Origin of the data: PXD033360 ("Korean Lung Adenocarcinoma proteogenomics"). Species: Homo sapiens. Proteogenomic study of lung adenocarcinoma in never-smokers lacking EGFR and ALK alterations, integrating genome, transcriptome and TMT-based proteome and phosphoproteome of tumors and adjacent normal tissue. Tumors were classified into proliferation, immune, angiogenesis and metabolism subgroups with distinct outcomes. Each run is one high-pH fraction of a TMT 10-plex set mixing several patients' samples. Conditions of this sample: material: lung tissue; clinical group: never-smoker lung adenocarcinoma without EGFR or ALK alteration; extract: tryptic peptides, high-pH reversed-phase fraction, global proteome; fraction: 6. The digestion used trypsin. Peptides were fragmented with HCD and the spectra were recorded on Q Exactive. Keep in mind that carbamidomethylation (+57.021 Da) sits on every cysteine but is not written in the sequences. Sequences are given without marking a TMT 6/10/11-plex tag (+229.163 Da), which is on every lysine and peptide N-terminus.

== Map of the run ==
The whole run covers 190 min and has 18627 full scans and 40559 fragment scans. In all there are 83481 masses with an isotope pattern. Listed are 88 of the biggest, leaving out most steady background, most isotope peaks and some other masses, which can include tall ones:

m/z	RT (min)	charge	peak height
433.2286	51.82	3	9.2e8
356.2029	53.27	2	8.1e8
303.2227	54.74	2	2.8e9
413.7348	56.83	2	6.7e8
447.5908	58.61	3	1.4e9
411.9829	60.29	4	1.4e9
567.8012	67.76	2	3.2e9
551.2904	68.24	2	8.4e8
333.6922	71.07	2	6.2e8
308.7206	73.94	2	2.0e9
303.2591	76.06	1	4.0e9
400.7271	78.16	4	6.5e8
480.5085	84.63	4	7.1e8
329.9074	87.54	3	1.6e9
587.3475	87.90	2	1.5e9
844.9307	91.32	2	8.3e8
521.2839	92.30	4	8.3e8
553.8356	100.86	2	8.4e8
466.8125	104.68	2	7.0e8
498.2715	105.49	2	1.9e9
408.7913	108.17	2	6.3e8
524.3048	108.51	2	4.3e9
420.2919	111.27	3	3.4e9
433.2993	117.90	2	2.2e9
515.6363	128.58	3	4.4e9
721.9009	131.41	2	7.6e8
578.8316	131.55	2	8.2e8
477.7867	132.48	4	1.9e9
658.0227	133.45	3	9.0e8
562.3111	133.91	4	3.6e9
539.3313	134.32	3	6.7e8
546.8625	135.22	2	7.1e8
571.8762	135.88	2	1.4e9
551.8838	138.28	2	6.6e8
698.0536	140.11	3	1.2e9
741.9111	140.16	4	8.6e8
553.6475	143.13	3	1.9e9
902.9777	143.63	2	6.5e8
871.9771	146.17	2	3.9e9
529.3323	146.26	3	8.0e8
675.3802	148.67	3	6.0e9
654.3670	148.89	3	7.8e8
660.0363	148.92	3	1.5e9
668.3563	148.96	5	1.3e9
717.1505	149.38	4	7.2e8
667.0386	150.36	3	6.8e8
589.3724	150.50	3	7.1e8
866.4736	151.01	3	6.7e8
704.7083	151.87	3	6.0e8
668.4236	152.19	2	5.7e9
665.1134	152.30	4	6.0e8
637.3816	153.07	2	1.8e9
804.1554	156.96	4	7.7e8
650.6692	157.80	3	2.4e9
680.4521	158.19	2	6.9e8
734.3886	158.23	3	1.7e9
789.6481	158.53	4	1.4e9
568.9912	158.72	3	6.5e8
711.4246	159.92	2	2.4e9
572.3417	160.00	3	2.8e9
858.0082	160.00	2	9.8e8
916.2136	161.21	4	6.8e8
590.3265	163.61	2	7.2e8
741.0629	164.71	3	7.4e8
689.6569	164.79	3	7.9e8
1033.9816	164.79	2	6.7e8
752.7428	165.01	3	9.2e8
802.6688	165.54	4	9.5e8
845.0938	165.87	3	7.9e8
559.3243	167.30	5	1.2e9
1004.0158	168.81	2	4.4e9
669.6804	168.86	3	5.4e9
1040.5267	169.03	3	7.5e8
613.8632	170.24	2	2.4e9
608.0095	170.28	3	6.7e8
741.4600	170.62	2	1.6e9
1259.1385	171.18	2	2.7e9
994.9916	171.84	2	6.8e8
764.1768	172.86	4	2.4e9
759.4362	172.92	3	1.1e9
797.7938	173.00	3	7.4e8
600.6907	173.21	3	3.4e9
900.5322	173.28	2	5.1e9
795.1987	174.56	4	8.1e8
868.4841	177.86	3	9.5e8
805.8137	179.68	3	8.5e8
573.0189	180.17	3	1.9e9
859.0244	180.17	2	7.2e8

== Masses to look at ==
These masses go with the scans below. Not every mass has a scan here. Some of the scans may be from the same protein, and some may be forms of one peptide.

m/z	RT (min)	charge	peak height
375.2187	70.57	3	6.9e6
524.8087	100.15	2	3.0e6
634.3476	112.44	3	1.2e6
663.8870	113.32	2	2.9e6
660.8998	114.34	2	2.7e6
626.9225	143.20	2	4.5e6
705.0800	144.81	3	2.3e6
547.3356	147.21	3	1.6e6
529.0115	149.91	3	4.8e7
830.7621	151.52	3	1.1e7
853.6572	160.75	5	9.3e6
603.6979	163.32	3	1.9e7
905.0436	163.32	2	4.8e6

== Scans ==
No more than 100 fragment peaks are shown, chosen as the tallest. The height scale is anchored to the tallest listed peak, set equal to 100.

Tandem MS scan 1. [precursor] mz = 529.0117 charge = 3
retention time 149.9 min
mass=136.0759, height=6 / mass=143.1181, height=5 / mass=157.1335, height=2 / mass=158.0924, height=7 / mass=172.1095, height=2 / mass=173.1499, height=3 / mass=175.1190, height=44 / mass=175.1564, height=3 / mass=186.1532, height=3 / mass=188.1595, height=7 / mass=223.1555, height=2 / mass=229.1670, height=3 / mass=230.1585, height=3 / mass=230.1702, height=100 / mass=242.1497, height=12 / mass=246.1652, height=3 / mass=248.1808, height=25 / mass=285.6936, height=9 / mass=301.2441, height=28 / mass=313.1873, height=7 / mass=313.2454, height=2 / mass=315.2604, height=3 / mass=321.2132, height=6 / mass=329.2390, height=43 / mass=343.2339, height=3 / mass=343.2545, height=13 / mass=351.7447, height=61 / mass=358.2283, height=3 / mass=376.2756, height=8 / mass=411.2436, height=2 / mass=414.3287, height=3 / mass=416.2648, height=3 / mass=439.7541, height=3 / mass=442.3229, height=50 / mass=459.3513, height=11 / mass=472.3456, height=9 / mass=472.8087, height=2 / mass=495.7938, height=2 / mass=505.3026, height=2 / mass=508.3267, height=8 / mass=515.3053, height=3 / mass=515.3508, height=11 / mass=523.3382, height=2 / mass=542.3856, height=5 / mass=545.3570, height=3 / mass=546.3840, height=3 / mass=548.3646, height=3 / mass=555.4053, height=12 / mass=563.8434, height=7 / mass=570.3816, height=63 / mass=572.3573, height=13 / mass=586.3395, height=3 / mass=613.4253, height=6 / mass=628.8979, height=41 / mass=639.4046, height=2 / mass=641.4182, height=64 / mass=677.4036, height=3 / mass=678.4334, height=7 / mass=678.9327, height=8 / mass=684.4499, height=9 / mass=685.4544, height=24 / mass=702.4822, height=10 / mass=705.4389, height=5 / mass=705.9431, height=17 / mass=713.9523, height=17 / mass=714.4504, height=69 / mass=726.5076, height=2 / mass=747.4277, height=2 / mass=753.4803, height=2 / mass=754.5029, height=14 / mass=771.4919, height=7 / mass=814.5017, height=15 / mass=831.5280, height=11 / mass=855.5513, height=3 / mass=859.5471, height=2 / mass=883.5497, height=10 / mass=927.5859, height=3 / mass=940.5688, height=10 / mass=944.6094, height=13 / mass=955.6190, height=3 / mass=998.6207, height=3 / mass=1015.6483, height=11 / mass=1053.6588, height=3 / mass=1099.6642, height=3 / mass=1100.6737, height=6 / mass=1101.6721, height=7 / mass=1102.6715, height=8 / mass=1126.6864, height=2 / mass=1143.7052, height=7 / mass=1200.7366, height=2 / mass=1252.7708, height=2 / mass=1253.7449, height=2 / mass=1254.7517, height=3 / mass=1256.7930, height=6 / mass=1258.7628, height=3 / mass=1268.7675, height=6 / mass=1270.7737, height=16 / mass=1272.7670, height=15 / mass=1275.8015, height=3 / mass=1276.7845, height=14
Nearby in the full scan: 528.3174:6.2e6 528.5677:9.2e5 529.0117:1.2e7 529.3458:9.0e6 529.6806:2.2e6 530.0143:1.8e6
Best candidate: KM(ox)PLAPPK (confidence 0.20); ILQGIKELGR (confidence 0.05)
Different peptides fit this precursor.
From: Isoform 12 of Titin (TTN, Q8WZ42-12), if the peptide is right
Peak assignments (best match):
intact tag	230.17
y3^2+	285.69
y4^2+	321.21
y1	376.28
b3^2+	416.26
b4^2+	472.81
b5^2+	508.33
prec-17^3+	523.34
y3	570.38
y4	641.42
y5	754.50
b3-17	814.50
b3	831.53
b4-17	927.59
b4	944.61
b5-17	998.62
b5	1015.65

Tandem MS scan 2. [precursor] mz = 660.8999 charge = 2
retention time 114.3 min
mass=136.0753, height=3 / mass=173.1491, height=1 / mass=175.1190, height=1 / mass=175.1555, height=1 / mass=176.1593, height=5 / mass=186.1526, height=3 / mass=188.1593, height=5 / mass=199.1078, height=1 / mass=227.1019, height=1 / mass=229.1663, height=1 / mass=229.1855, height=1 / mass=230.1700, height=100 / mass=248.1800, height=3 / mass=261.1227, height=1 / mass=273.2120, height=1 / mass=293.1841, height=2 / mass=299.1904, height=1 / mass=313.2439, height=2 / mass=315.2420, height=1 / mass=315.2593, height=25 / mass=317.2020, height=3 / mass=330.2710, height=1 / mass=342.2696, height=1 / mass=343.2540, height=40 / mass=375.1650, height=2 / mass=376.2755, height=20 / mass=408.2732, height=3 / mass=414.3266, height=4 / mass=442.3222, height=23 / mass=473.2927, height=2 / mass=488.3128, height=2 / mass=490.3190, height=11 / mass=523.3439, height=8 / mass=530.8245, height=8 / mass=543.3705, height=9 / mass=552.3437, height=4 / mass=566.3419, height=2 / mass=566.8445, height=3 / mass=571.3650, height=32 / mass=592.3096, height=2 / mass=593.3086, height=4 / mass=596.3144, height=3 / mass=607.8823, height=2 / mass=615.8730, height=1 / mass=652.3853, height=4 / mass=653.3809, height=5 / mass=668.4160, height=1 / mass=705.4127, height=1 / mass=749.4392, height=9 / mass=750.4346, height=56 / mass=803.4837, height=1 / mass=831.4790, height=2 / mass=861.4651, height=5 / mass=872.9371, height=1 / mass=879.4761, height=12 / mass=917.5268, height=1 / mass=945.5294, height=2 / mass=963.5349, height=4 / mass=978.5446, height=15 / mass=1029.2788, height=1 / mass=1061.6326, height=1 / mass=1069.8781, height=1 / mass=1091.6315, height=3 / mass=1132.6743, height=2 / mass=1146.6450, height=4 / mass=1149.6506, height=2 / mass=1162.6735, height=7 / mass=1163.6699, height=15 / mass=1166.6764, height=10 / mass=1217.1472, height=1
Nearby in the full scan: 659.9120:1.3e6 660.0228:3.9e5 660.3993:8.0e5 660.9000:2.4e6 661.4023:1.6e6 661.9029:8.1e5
Best candidate: IVEPYNK (confidence 0.99)
From: Conserved oligomeric Golgi complex subunit 5 (COG5, Q9UP83)
Peak assignments:
immonium Y	136.08
internal EP-28	199.11
internal EP	227.10
intact tag	230.17
internal PY	261.12
a1	315.26
b1	343.25
internal PYN	375.17
y1	376.28
a2	414.33
b2	442.32
y2-17	473.29
y2	490.32
a3	543.37
b3	571.37
prec-17^2+	652.39
y3	653.38
b4	668.42
y4	750.43
a5	803.48
b5	831.48
y5-18	861.47
y5	879.48
a6	917.53
b6	945.53
y6	978.54

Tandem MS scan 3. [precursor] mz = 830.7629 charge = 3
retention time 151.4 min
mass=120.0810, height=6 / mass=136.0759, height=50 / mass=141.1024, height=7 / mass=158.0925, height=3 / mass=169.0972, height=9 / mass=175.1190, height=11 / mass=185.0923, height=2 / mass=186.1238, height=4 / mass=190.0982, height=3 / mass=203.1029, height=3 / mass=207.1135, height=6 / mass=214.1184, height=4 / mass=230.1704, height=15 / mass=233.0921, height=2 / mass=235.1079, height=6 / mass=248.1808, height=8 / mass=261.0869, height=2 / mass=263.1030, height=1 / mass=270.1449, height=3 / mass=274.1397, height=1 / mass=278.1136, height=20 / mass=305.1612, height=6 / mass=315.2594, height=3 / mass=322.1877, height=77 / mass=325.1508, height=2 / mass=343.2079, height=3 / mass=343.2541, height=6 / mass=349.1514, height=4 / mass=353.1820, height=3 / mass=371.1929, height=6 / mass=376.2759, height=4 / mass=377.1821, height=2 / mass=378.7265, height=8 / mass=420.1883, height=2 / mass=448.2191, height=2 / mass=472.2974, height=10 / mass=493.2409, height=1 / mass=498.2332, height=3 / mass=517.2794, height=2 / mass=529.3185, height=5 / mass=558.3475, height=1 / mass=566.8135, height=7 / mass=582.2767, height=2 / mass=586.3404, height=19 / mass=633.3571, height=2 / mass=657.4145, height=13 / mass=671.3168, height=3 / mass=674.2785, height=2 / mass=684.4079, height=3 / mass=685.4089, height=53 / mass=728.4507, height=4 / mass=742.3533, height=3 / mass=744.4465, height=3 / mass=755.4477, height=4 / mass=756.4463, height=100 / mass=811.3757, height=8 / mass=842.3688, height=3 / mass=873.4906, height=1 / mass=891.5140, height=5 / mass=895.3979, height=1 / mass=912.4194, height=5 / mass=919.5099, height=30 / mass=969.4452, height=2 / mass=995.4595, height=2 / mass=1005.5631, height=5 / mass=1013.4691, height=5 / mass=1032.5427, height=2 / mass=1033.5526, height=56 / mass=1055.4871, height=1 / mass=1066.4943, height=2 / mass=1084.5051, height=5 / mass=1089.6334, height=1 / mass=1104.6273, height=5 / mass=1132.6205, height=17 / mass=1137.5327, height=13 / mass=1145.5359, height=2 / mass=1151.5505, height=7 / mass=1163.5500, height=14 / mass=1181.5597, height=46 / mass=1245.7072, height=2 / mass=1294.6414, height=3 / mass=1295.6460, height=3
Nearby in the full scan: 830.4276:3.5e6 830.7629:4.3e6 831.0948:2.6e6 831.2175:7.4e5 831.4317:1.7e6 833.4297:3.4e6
Best candidate: LEGGVAYNVIPATM(ox)SASFDFR (confidence 0.85); LEGGVAYNVIP(ox)ATMSASFDFR (confidence 0.05)
The peaks do not settle the modification site.
From: Aminoacylase-1 (ACY1, Q03154)
Peak assignments (best match):
immonium F	120.08
immonium Y	136.08
internal PA-28	141.10
y1-17	158.09
internal PA	169.10
y1	175.12
internal NV-28	186.12
internal AY-28	207.11
internal NV	214.12
intact tag	230.17
internal AY	235.11
internal FD	263.10
internal PAT	270.14
internal YN	278.11
y2-17	305.16
a1	315.26
y2	322.19
b1	343.25
internal AYN	349.15
internal YNV	377.18
y3-17	420.19
internal VAYN	448.22
b2	472.30
b3	529.32
a4	558.35
b4	586.34
a5	657.41
y5	671.32
b5	685.41
a6	728.45
y6	742.35
b6	756.45
y7-18	811.38
a7	891.51
y8-64	912.42
b7	919.51
a8	1005.56
y9-64	1013.47
b8	1033.55
y10-64	1084.51
a9	1104.63
b9	1132.62
y11-64	1181.56
b10	1245.71
y12-64	1294.64
y12-64 13C	1295.65

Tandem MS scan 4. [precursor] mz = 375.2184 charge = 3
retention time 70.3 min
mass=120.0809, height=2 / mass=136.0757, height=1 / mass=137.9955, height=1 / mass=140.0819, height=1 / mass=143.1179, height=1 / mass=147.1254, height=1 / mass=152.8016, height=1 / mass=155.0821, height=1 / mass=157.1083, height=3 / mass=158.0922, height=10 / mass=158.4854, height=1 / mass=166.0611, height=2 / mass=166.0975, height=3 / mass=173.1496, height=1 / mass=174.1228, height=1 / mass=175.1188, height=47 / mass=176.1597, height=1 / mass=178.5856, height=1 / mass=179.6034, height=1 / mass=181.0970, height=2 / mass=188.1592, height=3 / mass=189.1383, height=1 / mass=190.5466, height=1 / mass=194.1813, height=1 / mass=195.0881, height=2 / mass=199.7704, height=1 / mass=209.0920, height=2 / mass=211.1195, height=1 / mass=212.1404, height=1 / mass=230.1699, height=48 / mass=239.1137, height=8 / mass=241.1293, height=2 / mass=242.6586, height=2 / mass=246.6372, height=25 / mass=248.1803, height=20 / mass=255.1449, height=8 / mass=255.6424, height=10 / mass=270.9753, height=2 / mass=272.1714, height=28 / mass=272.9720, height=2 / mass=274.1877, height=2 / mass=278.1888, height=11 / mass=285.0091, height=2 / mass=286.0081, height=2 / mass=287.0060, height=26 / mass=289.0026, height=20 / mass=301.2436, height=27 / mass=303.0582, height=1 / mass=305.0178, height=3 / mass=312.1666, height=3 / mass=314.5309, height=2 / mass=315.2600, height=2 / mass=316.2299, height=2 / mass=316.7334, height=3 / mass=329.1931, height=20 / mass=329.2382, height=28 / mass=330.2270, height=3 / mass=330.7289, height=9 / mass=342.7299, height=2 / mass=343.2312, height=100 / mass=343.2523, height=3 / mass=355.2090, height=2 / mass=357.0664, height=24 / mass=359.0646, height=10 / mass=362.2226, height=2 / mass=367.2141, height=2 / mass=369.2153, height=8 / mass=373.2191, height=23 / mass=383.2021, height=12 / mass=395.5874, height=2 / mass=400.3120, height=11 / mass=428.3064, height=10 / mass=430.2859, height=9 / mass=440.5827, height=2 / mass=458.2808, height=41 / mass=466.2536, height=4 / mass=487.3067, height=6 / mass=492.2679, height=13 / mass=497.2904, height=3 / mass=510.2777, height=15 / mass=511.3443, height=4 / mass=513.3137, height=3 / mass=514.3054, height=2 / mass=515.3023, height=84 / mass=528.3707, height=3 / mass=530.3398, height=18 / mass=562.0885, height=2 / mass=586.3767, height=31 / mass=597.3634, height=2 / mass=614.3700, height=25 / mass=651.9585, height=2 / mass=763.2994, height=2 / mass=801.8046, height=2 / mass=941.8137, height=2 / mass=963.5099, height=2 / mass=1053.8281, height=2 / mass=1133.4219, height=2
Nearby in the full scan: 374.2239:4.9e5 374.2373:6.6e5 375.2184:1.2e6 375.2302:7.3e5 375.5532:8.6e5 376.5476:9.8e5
Best candidate: VEGVHTPR (confidence 0.99)
From: Phosphofurin acidic cluster sorting protein 1 (PACS1, Q6VY07)
Peak assignments:
y1-18	157.11
y1-17	158.09
y1	175.12
internal HT-28	211.12
intact tag	230.17
internal HT	239.11
y4-18^2+	246.64
y2-17	255.14
y4^2+	255.64
y2	272.17
a1	301.24
b1	329.24
y3-18	355.21
b5-18^2+	367.21
prec-18^3+	369.22
y3	373.22
a2	430.29
b2	458.28
a3	487.31
y4-18	492.27
b3-18	497.29
y4	510.28
b3	515.30
a4	586.38
b4	614.37

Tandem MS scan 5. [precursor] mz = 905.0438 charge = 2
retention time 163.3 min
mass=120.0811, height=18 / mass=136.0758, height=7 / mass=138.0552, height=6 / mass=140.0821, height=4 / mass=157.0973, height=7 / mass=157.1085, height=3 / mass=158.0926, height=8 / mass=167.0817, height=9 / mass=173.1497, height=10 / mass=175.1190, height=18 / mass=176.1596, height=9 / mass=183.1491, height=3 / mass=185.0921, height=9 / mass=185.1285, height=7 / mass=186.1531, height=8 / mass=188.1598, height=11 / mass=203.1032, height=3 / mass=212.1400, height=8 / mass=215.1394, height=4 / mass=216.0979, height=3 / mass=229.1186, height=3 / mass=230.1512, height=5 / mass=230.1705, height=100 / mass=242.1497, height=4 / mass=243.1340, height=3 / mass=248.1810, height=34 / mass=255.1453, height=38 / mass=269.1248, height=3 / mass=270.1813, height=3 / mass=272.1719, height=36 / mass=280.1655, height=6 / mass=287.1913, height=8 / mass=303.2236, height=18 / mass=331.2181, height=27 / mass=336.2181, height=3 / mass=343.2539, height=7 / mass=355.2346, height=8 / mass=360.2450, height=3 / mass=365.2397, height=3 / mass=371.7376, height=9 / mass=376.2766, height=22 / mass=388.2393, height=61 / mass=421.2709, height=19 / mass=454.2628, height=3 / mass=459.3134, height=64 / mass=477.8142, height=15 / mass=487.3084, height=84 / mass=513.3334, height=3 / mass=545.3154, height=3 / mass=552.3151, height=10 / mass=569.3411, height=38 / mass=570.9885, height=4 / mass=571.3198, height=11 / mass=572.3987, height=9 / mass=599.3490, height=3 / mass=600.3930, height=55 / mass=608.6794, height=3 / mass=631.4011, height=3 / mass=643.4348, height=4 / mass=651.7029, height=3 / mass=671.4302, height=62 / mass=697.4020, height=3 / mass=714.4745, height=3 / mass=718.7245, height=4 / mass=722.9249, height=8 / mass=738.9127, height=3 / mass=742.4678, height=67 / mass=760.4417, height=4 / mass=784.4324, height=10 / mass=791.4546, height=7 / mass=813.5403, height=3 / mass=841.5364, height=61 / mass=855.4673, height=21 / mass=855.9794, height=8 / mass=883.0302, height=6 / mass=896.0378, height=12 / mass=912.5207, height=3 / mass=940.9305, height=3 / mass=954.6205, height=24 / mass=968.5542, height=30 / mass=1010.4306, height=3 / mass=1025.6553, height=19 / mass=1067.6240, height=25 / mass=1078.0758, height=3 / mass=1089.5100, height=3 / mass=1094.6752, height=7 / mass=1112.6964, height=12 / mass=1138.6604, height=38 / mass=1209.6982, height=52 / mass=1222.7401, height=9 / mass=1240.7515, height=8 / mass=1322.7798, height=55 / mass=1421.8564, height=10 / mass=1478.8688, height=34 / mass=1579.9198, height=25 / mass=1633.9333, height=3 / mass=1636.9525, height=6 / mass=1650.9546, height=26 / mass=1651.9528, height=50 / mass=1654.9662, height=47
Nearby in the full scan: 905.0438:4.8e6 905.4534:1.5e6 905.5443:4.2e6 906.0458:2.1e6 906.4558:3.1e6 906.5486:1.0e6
Best candidate: TGVLAAVLASQPSIPR (confidence 0.99)
From: RalBP1-associated Eps domain-containing protein 1 (REPS1, Q96D71)
Peak assignments:
internal GV	157.10
y1-18	157.11
y1-17	158.09
internal PS-18	167.08
y1	175.12
internal PS	185.09
internal LA	185.13
internal SQ	216.10
intact tag	230.17
internal AAV	242.15
y2-17	255.15
internal GVL	270.18
y2	272.17
a1	303.22
b1	331.22
internal VLAA	355.23
a2	360.25
b2	388.24
a3	459.31
b3	487.31
y5-17	552.32
y5	569.34
a4	572.40
b4	600.39
a5	643.43
b5	671.43
y6	697.40
a6	714.47
b6	742.47
y7	784.43
a7	813.54
b7	841.54
y8	855.47
prec-18^2+	896.04
b8	954.62
y9	968.55
b9	1025.66
y10	1067.62
b10-18	1094.68
b10	1112.70
y11	1138.66
y12	1209.70
b11-18	1222.74
b11	1240.75
y13	1322.78
y14	1421.86
y15	1478.87

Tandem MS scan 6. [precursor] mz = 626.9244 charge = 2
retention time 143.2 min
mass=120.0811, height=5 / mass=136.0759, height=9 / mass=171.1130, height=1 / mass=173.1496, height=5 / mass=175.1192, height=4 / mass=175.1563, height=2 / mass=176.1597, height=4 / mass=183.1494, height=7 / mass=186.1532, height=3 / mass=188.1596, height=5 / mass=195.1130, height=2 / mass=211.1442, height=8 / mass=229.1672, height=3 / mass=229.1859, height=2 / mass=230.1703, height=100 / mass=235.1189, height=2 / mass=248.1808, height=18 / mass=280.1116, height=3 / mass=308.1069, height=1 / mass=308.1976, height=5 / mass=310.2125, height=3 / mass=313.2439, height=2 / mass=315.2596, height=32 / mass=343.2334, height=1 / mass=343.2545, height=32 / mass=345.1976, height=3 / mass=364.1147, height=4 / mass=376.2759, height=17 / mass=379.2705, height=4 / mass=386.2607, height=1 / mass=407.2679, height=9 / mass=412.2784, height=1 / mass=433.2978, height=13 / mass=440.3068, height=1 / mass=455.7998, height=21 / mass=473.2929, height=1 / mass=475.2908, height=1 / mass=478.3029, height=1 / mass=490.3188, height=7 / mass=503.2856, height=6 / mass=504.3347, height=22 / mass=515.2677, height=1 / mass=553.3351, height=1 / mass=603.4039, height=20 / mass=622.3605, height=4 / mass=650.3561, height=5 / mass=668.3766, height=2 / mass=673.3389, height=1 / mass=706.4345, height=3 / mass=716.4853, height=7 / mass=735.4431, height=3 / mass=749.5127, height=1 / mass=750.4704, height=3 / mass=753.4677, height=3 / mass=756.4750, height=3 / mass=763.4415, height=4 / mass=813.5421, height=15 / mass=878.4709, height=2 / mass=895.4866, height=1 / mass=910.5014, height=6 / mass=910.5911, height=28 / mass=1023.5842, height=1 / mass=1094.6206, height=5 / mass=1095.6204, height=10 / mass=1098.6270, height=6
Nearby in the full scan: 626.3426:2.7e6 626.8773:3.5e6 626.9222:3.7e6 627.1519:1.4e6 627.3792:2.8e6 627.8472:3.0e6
Best candidate: LPPLVAGK (confidence 0.99)
From: Major centromere autoantigen B (CENPB, P07199)
Peak assignments:
internal VA	171.11
internal PL-28	183.15
internal PP	195.11
internal PL	211.14
intact tag	230.17
internal PPL	308.20
internal PLV	310.21
a1	315.26
b1	343.25
y1	376.28
internal PPLV	407.27
y2	433.30
b2	440.31
y7^2+	455.80
internal PPLVA	478.30
y3	504.33
y4	603.40
y5	716.49
b5	749.51
y6	813.54
y7	910.59

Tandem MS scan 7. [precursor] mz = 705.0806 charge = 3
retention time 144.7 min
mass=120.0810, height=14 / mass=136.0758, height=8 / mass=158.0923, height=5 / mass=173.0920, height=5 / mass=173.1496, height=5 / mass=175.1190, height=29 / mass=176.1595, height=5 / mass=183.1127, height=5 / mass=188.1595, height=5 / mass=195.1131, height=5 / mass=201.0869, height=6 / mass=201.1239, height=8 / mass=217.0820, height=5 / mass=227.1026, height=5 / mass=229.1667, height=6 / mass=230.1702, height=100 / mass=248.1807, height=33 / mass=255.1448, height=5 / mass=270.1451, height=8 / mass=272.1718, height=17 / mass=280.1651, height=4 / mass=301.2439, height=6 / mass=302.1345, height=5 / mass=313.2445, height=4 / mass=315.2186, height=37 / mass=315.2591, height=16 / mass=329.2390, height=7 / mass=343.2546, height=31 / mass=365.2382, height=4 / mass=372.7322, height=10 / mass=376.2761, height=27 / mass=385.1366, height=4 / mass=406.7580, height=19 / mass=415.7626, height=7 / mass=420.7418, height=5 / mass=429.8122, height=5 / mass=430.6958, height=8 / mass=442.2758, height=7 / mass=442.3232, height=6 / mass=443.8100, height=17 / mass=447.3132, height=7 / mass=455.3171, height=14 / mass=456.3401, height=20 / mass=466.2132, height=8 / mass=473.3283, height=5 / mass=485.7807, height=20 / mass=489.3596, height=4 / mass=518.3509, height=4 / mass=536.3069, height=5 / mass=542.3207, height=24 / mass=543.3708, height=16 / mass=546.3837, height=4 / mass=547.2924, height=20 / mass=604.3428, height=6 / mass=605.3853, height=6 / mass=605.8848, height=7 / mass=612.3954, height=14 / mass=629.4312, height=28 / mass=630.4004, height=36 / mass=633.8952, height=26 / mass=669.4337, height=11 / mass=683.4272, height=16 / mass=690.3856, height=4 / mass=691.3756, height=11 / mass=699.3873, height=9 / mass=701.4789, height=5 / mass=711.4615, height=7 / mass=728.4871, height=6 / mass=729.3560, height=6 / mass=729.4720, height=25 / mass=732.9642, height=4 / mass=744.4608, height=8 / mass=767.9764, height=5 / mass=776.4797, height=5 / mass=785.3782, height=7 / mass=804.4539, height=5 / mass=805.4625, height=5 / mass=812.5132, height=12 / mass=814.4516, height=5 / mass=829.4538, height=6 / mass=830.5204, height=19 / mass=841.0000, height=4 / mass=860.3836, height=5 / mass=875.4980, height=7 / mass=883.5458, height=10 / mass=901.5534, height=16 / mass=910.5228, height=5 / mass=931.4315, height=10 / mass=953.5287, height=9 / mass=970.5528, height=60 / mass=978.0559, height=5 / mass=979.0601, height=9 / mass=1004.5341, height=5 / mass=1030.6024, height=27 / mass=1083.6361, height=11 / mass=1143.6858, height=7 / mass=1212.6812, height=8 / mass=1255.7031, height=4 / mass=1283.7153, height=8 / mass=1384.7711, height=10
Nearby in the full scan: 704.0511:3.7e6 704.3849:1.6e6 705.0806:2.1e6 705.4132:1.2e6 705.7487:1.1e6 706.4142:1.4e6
Best candidate: LLSSVTAELPEDKPR (confidence 0.99)
From: Queuine tRNA-ribosyltransferase accessory subunit 2 (QTRT2, Q9H974)
Peak assignments:
y1-17	158.09
internal TA	173.09
y1	175.12
internal LS-18	183.11
internal AE	201.09
internal LS	201.12
internal PE	227.10
intact tag	230.17
y2-17	255.14
y2	272.17
internal TAE	302.13
y3^2+	315.22
a1	315.26
b1	343.25
y4^2+	372.73
internal KP	455.32
b2	456.34
y6^2+	485.78
y7^2+	542.32
b3	543.37
b4-18	612.40
y3	629.43
b4	630.40
internal PEDK	699.39
a5	701.48
b5-18	711.46
b5	729.47
y4	744.46
b6-18	812.51
y13^2+	829.45
b6	830.52
b7-18	883.55
b7	901.55
y6-17	953.53
y6	970.55
b8	1030.60
y7	1083.64
b9	1143.69
y8	1212.68
y9	1283.72
y10	1384.77

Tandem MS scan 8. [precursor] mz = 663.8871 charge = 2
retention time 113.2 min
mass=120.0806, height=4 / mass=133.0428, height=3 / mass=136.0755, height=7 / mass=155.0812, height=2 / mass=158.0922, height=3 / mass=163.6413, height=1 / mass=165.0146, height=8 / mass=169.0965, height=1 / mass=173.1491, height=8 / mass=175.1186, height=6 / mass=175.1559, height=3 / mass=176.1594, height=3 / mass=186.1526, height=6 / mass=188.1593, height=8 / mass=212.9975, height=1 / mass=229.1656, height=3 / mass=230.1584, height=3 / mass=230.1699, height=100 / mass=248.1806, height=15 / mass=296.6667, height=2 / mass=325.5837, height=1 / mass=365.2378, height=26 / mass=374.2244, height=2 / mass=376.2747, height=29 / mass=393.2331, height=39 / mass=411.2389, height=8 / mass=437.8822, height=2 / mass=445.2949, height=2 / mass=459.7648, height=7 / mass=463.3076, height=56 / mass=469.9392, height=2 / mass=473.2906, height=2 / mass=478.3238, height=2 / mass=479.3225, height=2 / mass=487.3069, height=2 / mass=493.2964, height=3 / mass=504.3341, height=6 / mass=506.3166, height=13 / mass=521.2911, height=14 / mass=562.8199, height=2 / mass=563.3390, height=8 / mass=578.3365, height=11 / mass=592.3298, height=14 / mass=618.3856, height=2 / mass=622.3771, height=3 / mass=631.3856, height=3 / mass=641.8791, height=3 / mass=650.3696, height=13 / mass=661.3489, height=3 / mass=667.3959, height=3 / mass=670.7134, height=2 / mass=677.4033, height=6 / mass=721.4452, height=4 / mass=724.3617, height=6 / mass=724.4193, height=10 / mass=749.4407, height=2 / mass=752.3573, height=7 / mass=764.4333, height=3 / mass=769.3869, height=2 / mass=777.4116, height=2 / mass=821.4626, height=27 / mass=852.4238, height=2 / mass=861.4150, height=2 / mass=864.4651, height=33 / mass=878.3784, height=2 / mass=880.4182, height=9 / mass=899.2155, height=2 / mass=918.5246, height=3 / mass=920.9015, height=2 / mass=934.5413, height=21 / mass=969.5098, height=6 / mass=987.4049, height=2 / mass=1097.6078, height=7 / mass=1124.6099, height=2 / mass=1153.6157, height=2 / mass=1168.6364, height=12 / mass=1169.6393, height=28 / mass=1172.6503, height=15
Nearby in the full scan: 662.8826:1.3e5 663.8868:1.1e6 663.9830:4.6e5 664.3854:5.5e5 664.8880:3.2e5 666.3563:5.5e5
Best candidate: YLGSVDSK (confidence 0.99)
From: Phosphofurin acidic cluster sorting protein 1 (PACS1, Q6VY07)
Peak assignments:
immonium Y	136.08
intact tag	230.17
a1	365.24
y1	376.27
b1	393.23
y2-18	445.29
y2	463.31
a2	478.32
b2	506.32
b3	563.34
y3	578.34
a4	622.38
b4	650.37
y4	677.40
a5	721.45
b5	749.44
y5	764.43
y6	821.46
b6	864.47
y7	934.54

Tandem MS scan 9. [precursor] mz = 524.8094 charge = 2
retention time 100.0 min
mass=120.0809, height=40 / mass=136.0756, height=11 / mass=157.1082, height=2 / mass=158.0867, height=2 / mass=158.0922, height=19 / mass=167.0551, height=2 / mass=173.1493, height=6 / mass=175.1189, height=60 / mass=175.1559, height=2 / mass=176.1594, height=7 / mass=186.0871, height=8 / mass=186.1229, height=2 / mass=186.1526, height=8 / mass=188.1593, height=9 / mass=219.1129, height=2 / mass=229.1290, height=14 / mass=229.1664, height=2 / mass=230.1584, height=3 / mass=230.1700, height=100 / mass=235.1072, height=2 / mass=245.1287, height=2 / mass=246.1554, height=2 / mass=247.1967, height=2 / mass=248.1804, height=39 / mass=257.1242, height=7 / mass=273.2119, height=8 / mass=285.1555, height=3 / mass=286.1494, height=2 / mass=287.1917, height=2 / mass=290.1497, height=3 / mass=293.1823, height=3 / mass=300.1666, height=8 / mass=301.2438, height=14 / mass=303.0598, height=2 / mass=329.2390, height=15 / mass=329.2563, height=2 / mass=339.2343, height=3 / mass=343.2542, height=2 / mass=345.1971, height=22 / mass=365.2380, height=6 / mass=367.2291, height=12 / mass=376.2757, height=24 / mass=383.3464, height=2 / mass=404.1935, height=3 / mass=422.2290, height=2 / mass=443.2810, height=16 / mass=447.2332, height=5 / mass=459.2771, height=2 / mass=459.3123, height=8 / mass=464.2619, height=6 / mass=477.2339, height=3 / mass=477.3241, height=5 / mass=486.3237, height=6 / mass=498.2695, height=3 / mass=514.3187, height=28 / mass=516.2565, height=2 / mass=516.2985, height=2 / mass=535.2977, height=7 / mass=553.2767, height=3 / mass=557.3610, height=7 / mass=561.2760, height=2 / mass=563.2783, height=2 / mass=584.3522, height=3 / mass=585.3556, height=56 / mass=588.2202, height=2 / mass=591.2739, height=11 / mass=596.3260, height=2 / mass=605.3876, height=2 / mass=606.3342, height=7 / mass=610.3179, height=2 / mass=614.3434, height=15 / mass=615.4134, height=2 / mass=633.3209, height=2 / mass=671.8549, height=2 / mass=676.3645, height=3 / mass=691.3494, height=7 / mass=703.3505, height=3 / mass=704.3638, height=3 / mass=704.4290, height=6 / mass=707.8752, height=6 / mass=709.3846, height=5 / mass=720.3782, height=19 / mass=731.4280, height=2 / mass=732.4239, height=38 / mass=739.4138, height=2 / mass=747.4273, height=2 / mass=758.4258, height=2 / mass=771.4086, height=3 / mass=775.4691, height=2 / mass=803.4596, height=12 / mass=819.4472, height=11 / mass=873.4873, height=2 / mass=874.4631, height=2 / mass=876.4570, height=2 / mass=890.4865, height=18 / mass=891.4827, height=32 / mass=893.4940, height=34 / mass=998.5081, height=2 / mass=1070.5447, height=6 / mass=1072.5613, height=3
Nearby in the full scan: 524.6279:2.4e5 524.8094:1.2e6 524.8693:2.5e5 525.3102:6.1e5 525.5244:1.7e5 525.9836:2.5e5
Best candidate: VNAAFAAR (confidence 0.99)
From: Protein KRI1 homolog (KRI1, Q8N9T8)
Peak assignments:
immonium F	120.08
y1-18	157.11
y1-17	158.09
y1	175.12
internal NA	186.09
internal AF	219.11
y2-17	229.13
intact tag	230.17
y2	246.16
internal NAA	257.12
internal AAF	290.15
y3-17	300.17
a1	301.24
b1	329.24
internal NAAF	404.19
b2	443.28
y4-17	447.23
y4	464.26
a3	486.32
b3	514.32
prec-17^2+	516.30
y5	535.30
a4	557.36
b4	585.36
y6	606.33
y7-17	703.35
a5	704.43
y7	720.38
b5	732.42
a6	775.47
b6	803.46

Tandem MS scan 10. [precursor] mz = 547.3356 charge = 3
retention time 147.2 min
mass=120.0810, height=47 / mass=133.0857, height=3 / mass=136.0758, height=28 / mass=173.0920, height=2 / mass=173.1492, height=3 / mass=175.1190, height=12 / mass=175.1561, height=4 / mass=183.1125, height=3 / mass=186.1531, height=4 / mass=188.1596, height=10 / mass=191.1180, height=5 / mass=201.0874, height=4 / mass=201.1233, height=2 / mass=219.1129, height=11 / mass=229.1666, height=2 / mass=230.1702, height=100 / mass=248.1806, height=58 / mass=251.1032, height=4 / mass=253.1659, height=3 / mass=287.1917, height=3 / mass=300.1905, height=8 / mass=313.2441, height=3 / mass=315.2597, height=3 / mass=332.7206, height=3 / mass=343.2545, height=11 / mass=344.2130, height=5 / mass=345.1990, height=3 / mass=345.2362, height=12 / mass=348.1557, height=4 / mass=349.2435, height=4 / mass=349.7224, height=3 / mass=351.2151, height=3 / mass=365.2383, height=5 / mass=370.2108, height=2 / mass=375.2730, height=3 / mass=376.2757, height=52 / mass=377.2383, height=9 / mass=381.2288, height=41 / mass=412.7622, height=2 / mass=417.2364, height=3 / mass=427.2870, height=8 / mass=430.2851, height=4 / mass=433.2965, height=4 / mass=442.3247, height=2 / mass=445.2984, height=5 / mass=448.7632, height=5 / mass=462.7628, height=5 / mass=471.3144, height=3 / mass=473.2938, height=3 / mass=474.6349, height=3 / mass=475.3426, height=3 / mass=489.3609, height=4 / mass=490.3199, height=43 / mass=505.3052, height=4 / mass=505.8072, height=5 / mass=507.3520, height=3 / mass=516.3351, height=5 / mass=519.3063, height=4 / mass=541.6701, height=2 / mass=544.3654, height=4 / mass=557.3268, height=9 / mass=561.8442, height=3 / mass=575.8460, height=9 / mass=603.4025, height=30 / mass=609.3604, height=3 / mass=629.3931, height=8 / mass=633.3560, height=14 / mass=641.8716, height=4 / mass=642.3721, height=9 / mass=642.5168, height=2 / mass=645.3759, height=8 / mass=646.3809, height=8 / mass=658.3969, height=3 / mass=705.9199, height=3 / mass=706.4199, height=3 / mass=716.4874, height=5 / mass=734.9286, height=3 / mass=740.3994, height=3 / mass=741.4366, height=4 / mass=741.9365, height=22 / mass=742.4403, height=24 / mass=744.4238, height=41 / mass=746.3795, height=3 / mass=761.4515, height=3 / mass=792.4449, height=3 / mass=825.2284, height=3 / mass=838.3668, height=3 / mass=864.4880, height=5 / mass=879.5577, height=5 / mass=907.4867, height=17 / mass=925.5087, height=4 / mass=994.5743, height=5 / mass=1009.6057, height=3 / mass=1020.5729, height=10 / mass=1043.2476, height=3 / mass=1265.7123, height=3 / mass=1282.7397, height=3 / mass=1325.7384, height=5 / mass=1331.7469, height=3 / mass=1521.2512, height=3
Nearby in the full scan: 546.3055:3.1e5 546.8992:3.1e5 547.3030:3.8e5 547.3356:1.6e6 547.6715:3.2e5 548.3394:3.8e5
Best candidate: FLRDYILNK (confidence 0.99)
From: Protein KRI1 homolog (KRI1, Q8N9T8)
Peak assignments:
immonium F	120.08
immonium Y	136.08
intact tag	230.17
a1	349.24
y1	376.28
b1	377.24
b4^2+	381.23
b5^2+	462.76
y2-17	473.29
b2	490.32
b6^2+	519.31
b7^2+	575.85
y3	603.40
b3-17	629.39
y4	716.49
b4-17	744.42
b4	761.45
y5	879.56
b5-17	907.49
y6	994.57
b6-17	1020.57

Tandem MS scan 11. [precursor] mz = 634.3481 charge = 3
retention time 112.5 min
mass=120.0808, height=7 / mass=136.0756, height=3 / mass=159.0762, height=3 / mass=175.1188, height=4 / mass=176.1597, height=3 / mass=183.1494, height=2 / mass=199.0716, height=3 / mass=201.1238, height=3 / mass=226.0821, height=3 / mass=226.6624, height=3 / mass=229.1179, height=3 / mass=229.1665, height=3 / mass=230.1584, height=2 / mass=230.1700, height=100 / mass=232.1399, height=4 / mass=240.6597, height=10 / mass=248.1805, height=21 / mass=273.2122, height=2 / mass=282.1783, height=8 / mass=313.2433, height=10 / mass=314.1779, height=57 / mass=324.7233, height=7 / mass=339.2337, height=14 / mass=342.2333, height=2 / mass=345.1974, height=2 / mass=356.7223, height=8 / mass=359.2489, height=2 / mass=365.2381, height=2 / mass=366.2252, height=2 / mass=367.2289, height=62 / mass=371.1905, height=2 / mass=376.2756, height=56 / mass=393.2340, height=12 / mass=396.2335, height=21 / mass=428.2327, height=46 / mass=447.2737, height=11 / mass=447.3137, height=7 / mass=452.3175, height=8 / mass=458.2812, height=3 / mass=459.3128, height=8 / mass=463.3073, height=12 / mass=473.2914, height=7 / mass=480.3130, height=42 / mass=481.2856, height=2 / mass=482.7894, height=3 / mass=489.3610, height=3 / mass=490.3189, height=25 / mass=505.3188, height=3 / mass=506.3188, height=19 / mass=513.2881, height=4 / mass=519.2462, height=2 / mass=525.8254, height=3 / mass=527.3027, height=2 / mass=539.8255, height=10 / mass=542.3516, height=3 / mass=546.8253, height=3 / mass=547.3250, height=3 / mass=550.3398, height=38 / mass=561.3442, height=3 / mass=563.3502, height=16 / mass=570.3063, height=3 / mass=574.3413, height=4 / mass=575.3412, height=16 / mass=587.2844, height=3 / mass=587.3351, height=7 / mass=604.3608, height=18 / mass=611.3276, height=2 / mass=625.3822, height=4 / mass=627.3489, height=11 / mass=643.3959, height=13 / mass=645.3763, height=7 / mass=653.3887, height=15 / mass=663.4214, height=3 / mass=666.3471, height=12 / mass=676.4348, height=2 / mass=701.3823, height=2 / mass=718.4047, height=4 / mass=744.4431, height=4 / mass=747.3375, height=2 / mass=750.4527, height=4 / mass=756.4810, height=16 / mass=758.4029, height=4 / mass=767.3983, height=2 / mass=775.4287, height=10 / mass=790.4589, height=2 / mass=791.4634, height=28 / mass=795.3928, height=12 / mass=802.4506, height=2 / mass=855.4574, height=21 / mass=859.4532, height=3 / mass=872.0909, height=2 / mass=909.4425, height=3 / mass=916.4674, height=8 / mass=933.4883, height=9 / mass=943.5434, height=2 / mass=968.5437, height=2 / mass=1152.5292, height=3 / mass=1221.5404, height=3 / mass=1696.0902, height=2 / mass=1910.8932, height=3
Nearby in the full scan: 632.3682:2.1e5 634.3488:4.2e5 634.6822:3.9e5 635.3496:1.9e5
Best candidate: HIM(ox)IDLGTGNNNK (confidence 0.99)
From: Thioredoxin-like protein 4A (TXNL4A, P83876)
Peak assignments:
internal GT	159.08
internal ID-28	201.12
internal ID	229.12
intact tag	230.17
b2^2+	240.66
b3^2+	314.18
a1	339.23
y1-17	359.25
b1	367.23
y1	376.28
b5^2+	428.23
a2	452.32
y2-17	473.29
b2	480.31
y2	490.32
b7^2+	513.29
b3-64	563.35
y3-17	587.34
y3	604.36
b3	627.35
b4-64	676.43
y4-17	701.38
y4	718.40
y5-17	758.40
y5	775.43
b5-64	791.46
b5	855.46
y6-17	859.45
y7-17	916.47
y7	933.49
b6	968.54

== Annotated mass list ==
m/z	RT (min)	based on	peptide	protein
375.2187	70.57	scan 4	VEGVHTPR	PACS1
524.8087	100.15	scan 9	VNAAFAAR	KRI1
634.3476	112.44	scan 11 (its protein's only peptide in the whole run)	HIM(ox)IDLGTGNNNK	TXNL4A (rests on one peptide)
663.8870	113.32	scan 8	YLGSVDSK	PACS1
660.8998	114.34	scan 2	IVEPYNK	COG5
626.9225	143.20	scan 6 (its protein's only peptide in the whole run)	LPPLVAGK	CENPB (rests on one peptide)
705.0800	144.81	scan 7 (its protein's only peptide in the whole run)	LLSSVTAELPEDKPR	QTRT2 (rests on one peptide)
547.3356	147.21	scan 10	FLRDYILNK	KRI1
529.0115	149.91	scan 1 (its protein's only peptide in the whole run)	KM(ox)PLAPPK (only a guess)	TTN, if the peptide is right (rests on one peptide)
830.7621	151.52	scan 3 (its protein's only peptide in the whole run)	LEGGVAYNVIPATM(ox)SASFDFR (site uncertain)	ACY1 (rests on one peptide)
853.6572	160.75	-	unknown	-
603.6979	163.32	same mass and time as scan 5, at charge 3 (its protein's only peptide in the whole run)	TGVLAAVLASQPSIPR	REPS1 (rests on one peptide)
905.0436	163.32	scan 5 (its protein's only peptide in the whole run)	TGVLAAVLASQPSIPR	REPS1 (rests on one peptide)

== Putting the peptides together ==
- Scans 4 and 8: 2 peptides of Phosphofurin acidic cluster sorting protein 1 (PACS1, Q6VY07). These scans cover residues 499-506 and 672-679 of its 963 residues.
- Scans 9 and 10: 2 peptides of Protein KRI1 homolog (KRI1, Q8N9T8). These scans cover residues 12-19 and 239-247 of its 703 residues.